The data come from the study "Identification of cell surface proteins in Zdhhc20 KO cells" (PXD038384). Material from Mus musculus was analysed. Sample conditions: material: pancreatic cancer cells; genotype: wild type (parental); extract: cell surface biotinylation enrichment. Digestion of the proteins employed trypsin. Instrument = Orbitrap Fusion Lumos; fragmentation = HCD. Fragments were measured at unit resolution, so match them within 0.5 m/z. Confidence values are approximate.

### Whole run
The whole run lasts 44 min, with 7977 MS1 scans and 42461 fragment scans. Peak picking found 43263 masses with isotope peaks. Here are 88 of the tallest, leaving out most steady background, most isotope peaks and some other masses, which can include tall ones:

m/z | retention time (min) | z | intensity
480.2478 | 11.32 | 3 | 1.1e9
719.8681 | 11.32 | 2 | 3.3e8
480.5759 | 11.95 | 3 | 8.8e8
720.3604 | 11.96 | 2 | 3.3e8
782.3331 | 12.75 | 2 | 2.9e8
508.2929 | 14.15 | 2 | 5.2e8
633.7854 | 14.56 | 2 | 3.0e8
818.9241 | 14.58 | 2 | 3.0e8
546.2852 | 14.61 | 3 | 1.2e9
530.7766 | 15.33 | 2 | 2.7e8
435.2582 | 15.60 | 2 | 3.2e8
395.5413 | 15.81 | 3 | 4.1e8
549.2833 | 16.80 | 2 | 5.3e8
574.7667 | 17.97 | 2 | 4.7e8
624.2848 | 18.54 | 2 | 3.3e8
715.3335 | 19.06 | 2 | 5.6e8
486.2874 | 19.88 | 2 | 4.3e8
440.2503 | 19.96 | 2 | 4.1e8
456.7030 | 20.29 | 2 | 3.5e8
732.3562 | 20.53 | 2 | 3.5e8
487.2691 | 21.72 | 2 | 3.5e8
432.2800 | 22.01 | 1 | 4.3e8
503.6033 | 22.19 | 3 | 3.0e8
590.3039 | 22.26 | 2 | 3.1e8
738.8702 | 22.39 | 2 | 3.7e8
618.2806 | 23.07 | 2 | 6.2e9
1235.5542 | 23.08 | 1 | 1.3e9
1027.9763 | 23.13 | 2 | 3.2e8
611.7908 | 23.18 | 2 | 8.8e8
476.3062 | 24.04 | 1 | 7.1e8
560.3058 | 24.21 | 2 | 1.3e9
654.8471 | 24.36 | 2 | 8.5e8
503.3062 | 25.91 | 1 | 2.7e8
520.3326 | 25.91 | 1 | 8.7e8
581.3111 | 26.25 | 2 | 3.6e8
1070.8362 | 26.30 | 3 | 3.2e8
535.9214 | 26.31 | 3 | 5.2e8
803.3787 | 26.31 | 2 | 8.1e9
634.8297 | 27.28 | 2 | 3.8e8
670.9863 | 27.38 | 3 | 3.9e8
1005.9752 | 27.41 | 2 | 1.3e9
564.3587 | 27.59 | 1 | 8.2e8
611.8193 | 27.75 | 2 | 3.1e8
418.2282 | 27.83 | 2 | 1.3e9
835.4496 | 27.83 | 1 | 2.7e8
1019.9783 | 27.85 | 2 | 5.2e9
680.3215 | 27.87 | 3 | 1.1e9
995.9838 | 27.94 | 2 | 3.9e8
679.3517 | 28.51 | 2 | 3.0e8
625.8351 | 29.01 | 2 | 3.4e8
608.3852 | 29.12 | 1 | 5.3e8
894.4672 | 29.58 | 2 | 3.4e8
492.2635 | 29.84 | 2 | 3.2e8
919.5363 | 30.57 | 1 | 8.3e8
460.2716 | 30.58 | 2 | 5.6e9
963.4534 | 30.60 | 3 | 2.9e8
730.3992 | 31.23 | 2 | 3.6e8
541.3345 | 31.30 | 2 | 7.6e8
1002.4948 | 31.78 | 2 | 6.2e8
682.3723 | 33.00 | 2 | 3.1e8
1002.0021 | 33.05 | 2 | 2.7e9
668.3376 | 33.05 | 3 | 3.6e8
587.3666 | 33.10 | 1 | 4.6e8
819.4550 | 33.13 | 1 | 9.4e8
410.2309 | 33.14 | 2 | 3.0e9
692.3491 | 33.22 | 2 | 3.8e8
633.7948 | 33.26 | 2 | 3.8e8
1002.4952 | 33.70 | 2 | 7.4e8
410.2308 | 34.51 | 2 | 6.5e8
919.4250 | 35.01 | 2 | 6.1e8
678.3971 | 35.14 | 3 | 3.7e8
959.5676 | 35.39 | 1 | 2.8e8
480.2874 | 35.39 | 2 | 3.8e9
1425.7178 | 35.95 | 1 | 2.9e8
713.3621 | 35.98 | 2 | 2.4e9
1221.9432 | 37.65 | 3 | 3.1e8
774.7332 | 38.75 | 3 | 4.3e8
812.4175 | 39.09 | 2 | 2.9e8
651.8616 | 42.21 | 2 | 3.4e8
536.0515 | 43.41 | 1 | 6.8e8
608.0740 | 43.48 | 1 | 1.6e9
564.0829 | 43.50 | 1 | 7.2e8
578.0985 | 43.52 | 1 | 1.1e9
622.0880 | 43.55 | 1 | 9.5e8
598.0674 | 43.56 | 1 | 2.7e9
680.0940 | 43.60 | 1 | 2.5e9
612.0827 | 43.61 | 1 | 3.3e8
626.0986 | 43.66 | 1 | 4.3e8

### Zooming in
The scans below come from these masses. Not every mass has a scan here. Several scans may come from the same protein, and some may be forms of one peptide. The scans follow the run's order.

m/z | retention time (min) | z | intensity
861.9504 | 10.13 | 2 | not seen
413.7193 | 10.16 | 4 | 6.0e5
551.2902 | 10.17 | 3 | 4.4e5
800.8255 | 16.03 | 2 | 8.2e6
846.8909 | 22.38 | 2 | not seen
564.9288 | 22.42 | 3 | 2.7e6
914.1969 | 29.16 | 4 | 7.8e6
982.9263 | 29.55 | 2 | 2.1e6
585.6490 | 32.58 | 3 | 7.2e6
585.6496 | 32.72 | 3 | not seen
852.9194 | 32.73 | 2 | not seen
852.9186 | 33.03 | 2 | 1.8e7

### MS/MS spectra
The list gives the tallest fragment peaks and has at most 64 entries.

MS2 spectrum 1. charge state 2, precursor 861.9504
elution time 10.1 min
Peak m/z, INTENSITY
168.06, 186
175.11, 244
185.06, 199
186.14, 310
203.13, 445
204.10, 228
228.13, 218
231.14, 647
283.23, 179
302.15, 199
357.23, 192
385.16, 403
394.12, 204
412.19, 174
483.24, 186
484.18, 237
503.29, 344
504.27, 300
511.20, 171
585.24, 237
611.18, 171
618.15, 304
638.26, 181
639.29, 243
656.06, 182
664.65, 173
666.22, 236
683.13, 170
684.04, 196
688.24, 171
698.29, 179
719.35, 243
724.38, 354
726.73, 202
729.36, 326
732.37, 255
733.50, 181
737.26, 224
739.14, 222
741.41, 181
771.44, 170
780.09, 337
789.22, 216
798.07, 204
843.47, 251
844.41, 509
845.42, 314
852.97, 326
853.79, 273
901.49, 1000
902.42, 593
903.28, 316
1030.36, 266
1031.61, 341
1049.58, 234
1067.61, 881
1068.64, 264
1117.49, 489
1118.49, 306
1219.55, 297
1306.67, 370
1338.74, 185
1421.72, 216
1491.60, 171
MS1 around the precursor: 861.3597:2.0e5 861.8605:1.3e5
Interpreted peaks: y3 +HTK at 385.16, y4 +V at 484.18, y5 +T at 585.24, y6 +F at 732.37, y9 +PTH at 1067.61, y12(2+) +NGK at 684.04, y14(2+) +VE at 798.07, b3 +AGV at 228.13, b4 +E at 357.23, b13 at 1338.74, y9-H2O at 1049.58, b6-NH3 at 511.20, b7-H2O at 638.26, b7-NH3 at 639.29, parent-H2O(2+) at 852.97, y9 isotope at 1068.64
Match: AGVENGKPTHFTVHTK
Match confidence: 99%
Protein: Filamin-B (Flnb, Q80X90)

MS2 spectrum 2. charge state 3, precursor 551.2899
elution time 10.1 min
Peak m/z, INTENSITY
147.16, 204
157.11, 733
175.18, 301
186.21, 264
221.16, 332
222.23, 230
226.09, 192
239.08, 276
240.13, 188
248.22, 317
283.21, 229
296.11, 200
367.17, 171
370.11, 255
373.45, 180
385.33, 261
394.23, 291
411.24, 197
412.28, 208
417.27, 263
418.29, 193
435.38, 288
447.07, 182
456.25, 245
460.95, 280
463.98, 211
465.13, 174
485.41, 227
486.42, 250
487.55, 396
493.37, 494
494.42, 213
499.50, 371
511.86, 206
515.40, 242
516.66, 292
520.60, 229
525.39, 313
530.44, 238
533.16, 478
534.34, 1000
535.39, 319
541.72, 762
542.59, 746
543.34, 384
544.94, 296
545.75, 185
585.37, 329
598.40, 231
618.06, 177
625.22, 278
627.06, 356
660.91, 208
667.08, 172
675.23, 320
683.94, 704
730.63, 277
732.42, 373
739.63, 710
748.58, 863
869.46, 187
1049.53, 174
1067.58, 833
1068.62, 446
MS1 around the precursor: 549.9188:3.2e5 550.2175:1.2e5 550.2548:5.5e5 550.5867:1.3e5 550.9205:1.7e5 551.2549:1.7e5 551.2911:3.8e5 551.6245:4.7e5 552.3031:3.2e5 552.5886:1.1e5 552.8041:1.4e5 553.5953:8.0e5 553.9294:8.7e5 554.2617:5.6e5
Compared with scan 1, this peptide measures about 71.04 Da lighter. Recurring here: scan 1's y3, y6 and y12(2+). Moved by the same mass: scan 1's b3 to 157.11 (b2 here).
Interpreted peaks: y1 +K at 147.16, y2 +T at 248.22, y3 +H at 385.33, y6 +FTV at 732.42, y7 +H at 869.46, y7(2+) at 435.38, y10(2+) +KPT at 598.40, y11(2+) +G at 627.06, y12(2+) +N at 683.94, y13(2+) +E at 748.58, y13(3+) at 499.50, b2 +GV at 157.11, b9(2+) at 460.95, y11-H2O(2+) at 618.06, b10-H2O(2+) or y9-H2O(2+) at 525.39, y9(2+) or b10(2+) at 534.34, y5 or b6 at 585.37, y9 or b10 at 1067.58
Match: GVENGKPTHFTVHTK
Match confidence: 99%
Protein: Filamin-B (Flnb, Q80X90)

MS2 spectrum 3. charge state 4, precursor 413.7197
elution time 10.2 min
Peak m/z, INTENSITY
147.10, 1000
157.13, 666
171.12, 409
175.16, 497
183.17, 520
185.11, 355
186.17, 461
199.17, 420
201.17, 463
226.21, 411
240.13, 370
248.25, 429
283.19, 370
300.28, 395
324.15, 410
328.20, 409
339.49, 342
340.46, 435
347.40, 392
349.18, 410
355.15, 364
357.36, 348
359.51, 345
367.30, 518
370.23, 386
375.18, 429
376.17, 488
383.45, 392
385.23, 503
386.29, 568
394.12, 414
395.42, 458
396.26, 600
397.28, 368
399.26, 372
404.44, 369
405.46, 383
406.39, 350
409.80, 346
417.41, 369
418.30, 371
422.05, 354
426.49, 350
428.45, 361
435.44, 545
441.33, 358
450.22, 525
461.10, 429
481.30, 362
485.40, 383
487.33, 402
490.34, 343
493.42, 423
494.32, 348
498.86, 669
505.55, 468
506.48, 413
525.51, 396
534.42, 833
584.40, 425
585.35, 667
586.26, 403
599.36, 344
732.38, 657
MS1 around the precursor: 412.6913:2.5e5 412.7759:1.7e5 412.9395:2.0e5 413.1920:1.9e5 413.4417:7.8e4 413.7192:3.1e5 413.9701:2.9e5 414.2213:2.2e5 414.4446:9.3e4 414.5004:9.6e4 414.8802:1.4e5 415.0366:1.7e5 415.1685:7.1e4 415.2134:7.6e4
The same neutral mass as scan 2, at another charge and at about the same time. The peaks in common include that scan's b2, y1, y2, y3, y6 and y7(2+).
Interpreted peaks: y1 +K at 147.10, y2 +T at 248.25, y3 +H at 385.23, y6 +FTV at 732.38, y7(2+) +H at 435.44, b2 +GV at 157.13, y9(2+) or b10(2+) at 534.42, y5 or b6 at 585.35
Match: GVENGKPTHFTVHTK
Match confidence: 99%
Protein: Filamin-B (Flnb, Q80X90)

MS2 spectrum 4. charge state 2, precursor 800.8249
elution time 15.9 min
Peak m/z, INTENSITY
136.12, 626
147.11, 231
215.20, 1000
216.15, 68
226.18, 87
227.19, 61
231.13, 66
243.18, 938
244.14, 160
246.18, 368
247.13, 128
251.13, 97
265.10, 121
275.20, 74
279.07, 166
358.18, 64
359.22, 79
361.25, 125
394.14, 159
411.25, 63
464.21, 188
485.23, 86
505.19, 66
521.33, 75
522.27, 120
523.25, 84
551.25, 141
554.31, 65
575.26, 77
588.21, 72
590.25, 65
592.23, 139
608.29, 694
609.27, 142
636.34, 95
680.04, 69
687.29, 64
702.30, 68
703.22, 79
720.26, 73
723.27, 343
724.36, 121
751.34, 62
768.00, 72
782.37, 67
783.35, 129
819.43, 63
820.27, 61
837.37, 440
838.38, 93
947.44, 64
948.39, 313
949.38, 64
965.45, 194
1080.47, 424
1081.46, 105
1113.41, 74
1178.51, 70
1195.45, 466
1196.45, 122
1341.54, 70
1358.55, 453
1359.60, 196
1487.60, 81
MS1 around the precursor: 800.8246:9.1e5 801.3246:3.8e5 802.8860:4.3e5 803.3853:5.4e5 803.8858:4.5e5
Interpreted peaks: y1 +K at 147.11, y2 +V at 246.18, y3 +D at 361.25, y4 +C at 464.21, y5 +S at 551.25, y6 +G at 608.29, y7 +D at 723.27, y8 +N at 837.37, y9 +Q at 965.45, y10 +D at 1080.47, y11 +D at 1195.45, y12 +Y at 1358.55, y12(2+) at 680.04, y13 +E at 1487.60, b2 +IE at 243.18, b4 +YD at 521.33, b5 +D at 636.34, y6-H2O at 590.25, y8-H2O at 819.43, y9-H2O at 947.44, y9-NH3 at 948.39, y11-NH3 at 1178.51, y12-NH3 at 1341.54, a2 at 215.20, imm Y at 136.12, y6 isotope at 609.27, y7 isotope at 724.36, y8 isotope at 838.38, y9-NH3 isotope at 949.38, y10 isotope at 1081.46, y11 isotope at 1196.45, y12 isotope at 1359.60
Match: IEYDDQNDGSCDVK
Match confidence: 99%
Protein: Filamin-B (Flnb, Q80X90)

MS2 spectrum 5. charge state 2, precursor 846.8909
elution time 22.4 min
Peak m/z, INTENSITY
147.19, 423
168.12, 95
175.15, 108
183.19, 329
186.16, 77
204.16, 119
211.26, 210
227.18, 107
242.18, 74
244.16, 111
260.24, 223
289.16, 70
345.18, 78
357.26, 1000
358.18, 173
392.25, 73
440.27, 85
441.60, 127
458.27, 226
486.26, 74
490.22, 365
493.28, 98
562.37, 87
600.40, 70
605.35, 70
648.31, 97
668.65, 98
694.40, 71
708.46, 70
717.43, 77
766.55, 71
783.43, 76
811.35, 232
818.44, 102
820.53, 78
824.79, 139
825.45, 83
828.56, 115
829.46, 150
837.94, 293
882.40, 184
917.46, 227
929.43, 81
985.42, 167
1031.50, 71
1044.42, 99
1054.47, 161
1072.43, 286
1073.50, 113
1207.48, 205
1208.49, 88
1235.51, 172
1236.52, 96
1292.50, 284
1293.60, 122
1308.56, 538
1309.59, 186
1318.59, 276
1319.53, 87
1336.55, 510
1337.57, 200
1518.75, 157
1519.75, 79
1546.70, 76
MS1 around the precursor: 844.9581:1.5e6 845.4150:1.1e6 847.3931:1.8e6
Interpreted peaks: y1 +K at 147.19, y2 +L at 260.24, y3 +P at 357.26, y4 +T at 458.27, y6 +SY at 708.46, y12 at 1318.59, b2 +SR at 244.16, b4 +MD at 490.22, b6 +GT at 648.31, b9 +YAC at 985.42, b9(2+) at 493.28, b10 +S at 1072.43, b11 +Y at 1235.51, b12 +T at 1336.55, b13(2+) +P at 717.43, b14 +L at 1546.70, y2-H2O at 242.18, y4-H2O at 440.27, b2-NH3 at 227.18, b10-H2O at 1054.47, a7 at 783.43, a10 at 1044.42, a11 at 1207.48, a12 at 1308.56, b7 or y7 at 811.35, y8 or b8 at 882.40, parent-H2O(2+) at 837.94, b10 isotope at 1073.50, b11 isotope at 1236.52, b12 isotope at 1337.57
Match: SRMDGTYACSYTPLK
Match confidence: 99%
Protein: Filamin-B (Flnb, Q80X90)

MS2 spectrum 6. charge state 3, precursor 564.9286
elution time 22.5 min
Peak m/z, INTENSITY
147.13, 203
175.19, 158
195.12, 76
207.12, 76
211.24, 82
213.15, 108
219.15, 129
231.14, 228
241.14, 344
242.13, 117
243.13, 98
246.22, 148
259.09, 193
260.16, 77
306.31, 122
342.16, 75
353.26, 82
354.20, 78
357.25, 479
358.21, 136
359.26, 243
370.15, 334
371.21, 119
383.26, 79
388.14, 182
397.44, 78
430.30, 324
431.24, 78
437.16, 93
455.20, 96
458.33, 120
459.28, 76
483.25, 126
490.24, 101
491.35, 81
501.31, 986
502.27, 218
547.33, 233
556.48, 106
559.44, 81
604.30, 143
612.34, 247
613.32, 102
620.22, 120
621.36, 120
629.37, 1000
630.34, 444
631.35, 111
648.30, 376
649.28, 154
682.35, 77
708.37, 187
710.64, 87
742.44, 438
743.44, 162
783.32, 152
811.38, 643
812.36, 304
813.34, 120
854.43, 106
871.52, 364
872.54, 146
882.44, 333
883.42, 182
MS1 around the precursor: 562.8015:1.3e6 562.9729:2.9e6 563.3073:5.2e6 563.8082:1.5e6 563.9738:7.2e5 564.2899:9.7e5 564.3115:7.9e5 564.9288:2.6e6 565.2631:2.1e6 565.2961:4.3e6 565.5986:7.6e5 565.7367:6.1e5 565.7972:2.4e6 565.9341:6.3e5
Same neutral mass as scan 5, at another charge and at about the same time. Shared peaks include that scan's b4, b6, y1, y3, y4 and y6.
Interpreted peaks: y1 +K at 147.13, y3 +PL at 357.25, y4 +T at 458.33, y5 +Y at 621.36, y6 +S at 708.37, b4 at 490.24, b5 +G at 547.33, b6 +T at 648.30, y7 or b7 at 811.38, y8 or b8 at 882.44, b6 isotope at 649.28
Match: SRMDGTYACSYTPLK
Match confidence: 99%
Protein: Filamin-B (Flnb, Q80X90)

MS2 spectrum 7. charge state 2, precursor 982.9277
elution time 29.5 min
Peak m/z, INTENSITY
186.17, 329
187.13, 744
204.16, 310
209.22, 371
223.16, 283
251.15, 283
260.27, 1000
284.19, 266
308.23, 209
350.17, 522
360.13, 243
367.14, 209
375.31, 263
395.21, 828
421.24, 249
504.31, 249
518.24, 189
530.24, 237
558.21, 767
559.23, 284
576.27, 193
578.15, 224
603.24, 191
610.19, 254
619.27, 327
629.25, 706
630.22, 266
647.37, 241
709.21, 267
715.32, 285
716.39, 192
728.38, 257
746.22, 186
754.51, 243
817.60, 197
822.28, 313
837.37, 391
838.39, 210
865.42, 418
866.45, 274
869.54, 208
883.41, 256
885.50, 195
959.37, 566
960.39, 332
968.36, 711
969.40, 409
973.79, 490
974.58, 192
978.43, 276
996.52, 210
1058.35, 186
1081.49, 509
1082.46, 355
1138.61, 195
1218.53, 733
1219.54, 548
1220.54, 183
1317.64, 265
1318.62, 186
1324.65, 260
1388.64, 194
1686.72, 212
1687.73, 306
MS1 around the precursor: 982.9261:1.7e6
Interpreted peaks: y2 +IK at 260.27, y3 +D at 375.31, y4 +E at 504.31, y5 +D at 619.27, y7 +CD at 837.37, y8 +M at 968.36, y9 +I at 1081.49, y10 +H at 1218.53, y11 +V at 1317.64, y12 +A at 1388.64, y15(2+) +GEY at 869.54, b3 +EPG at 284.19, b5 +EY at 576.27, b6 +A at 647.37, b7 +V at 746.22, b8 +H at 883.41, b9 +I at 996.52, b4-H2O at 395.21, b5-H2O at 558.21, b6-H2O at 629.25, b7-H2O at 728.38, b8-H2O at 865.42, b9-H2O at 978.43, b15-H2O at 1686.72, parent-H2O(2+) at 973.79, b5-H2O isotope at 559.23, b6-H2O isotope at 630.22, y7 isotope at 838.39, b8-H2O isotope at 866.45, y8 isotope at 969.40, y9 isotope at 1082.46, y10 isotope at 1219.54, y11 isotope at 1318.62
Match: EPGEYAVHIMCDDEDIK via the M+1 peak
Match confidence: 99%
Protein: Filamin-B (Flnb, Q80X90)

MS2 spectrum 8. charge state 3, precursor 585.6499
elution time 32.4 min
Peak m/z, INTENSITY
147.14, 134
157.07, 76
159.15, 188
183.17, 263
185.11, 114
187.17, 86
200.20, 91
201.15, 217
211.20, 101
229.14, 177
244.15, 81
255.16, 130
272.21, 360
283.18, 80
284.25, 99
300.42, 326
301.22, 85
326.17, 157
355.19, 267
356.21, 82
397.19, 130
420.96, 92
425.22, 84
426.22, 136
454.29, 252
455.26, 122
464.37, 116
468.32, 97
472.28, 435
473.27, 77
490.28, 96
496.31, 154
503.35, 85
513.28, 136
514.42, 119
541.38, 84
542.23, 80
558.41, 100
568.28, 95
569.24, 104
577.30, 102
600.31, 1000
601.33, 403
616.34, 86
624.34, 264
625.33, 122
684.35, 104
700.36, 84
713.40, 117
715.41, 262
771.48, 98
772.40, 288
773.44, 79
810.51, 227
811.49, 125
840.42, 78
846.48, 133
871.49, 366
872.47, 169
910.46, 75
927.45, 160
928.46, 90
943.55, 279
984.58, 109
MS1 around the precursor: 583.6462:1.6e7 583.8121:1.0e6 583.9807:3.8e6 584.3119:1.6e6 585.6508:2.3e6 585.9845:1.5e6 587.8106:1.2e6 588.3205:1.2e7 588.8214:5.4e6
Interpreted peaks: y1 +K at 147.14, y3(2+) +AV at 159.15, y5 +GE at 503.35, y6 +P at 600.31, y7 +L at 713.40, y8 +P at 810.51, y10 +SS at 984.58, b4 at 397.19, b5 +V at 496.31, b6 +Q at 624.34, b7 +F at 771.48, y2-NH3 at 229.14, b8-H2O at 840.42, b9-H2O at 927.45, b9-H2O(2+) at 464.37, a5 at 468.32, y6 isotope at 601.33, b6 isotope at 625.33, y8 isotope at 811.49, b9-H2O isotope at 928.46
Match: APLN(deam)VQFSSPLPGEAVK
Match confidence: 75%
Protein: Filamin-B (Flnb, Q80X90), if the peptide is right

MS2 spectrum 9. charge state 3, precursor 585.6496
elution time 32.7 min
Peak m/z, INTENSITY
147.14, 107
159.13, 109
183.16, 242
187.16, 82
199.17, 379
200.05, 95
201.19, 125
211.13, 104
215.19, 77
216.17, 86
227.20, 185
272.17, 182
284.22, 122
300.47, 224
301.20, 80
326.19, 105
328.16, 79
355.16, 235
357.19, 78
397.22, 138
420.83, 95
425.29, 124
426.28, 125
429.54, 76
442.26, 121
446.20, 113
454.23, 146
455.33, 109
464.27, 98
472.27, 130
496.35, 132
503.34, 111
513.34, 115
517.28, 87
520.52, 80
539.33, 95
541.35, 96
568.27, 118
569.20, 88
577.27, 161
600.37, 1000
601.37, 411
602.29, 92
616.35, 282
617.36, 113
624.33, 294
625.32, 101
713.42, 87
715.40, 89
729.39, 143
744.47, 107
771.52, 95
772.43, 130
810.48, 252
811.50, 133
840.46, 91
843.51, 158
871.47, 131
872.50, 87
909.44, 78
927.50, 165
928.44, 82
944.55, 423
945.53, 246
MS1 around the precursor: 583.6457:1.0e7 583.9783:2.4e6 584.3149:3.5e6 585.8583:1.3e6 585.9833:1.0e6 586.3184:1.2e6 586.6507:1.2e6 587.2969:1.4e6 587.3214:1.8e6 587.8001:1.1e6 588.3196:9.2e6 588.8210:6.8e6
Interpreted peaks: y1 +K at 147.14, y3(2+) +AV at 159.13, y4 +E at 446.20, y5 +G at 503.34, y6 +P at 600.37, y7 +L at 713.42, y7(2+) at 357.19, y8 +P at 810.48, b4 at 397.22, b4(2+) at 199.17, b5 +V at 496.35, b6 +Q at 624.33, b7 +F at 771.52, b8(2+) +S at 429.54, b8-H2O at 840.46, b9-H2O at 927.50, b9-H2O(2+) at 464.27, y6 isotope at 601.37, b6 isotope at 625.32, y8 isotope at 811.50, b9-H2O isotope at 928.44
Match: APLN(deam)VQFSSPLPGEAVK
Match confidence: 95%
Protein: Filamin-B (Flnb, Q80X90)

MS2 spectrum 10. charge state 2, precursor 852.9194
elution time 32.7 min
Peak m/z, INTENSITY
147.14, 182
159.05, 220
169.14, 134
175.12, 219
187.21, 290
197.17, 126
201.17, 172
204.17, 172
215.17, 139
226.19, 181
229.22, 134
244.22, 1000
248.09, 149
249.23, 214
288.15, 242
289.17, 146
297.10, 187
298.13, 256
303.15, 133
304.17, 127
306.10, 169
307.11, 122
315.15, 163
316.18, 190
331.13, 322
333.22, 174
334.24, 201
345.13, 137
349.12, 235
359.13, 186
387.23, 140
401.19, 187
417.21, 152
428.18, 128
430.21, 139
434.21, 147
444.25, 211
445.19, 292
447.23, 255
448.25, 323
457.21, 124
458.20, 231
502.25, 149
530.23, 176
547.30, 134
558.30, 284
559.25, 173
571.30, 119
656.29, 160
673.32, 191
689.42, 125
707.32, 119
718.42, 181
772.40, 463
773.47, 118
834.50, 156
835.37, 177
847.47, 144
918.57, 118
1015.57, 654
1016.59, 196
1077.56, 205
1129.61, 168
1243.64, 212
Interpreted peaks: y1 +K at 147.14, y2 +P at 244.22, y3 +D at 359.13, y4 +V at 458.20, y5 +I at 571.30, y6 +F at 718.42, y7 +E at 847.47, y8 +A at 918.57, y9 +P at 1015.57, y10 +N at 1129.61, y11 +N at 1243.64, b3 +SGC at 248.09, b4 +T at 349.12, y2-H2O at 226.19, b4-H2O at 331.13, b5-H2O at 444.25, b6-H2O at 558.30, b7-NH3 at 673.32, a5 at 434.21, y9 isotope at 1016.59
Match: SGCTINNPAEFIVDPK
Match confidence: 99%
Protein: Filamin-B (Flnb, Q80X90)

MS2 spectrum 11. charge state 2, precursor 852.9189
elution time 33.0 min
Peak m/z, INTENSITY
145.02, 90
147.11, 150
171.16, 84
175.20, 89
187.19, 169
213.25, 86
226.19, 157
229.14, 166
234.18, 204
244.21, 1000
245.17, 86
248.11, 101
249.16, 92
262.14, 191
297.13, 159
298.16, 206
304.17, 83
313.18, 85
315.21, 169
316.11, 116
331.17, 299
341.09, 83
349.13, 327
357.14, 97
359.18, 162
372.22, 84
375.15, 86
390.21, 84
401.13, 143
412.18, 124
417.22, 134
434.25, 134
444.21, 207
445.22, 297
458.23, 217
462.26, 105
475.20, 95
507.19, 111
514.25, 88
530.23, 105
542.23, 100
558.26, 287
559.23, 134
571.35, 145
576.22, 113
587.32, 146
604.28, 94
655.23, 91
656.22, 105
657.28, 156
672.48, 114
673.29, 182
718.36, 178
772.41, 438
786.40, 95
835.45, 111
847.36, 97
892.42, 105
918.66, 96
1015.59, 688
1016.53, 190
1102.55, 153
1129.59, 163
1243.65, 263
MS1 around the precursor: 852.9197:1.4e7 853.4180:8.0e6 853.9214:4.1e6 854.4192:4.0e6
The same precursor as scan 10 and at about the same time. Recurring here: scan 10's y3, y4, y5, y6, y7, y9, y10 and y11.
Interpreted peaks: y1 +K at 147.11, y2 +P at 244.21, y3 +D at 359.18, y4 +V at 458.23, y5 +I at 571.35, y6 +F at 718.36, y7 +E at 847.36, y9 +PA at 1015.59, y10 +N at 1129.59, y11 +N at 1243.65, b2 +SG at 145.02, b3 +C at 248.11, b4 +T at 349.13, b5 +I at 462.26, b6 +N at 576.22, y2-H2O at 226.19, b4-H2O at 331.17, b5-H2O at 444.21, b6-H2O at 558.26, b7-NH3 at 673.29, a5 at 434.25, y9 isotope at 1016.53
Match: SGCTINNPAEFIVDPK
Match confidence: 99%
Protein: Filamin-B (Flnb, Q80X90)

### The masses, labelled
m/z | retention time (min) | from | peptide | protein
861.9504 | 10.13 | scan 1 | AGVENGKPTHFTVHTK | Flnb
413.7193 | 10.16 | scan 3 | GVENGKPTHFTVHTK | Flnb
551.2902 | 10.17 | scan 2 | GVENGKPTHFTVHTK | Flnb
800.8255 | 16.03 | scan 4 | IEYDDQNDGSCDVK | Flnb
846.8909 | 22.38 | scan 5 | SRMDGTYACSYTPLK | Flnb
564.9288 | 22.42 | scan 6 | SRMDGTYACSYTPLK | Flnb
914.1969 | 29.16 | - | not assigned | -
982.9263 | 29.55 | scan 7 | EPGEYAVHIMCDDEDIK via the M+1 peak | Flnb
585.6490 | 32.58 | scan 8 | APLN(deam)VQFSSPLPGEAVK (uncertain) | Flnb, if the peptide is right
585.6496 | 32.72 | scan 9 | APLN(deam)VQFSSPLPGEAVK | Flnb
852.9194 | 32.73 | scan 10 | SGCTINNPAEFIVDPK | Flnb
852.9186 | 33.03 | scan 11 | SGCTINNPAEFIVDPK | Flnb

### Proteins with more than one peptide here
- Scans 1, 2, 3, 4, 5, 6, 7, 9, 10 and 11: 7 peptides of Filamin-B (Flnb, Q80X90). These scans cover residues 594-607, 612-628, 658-673, 698-712, 858-873 and 878-894 of its 2602 residues. Scan 8 may belong here too.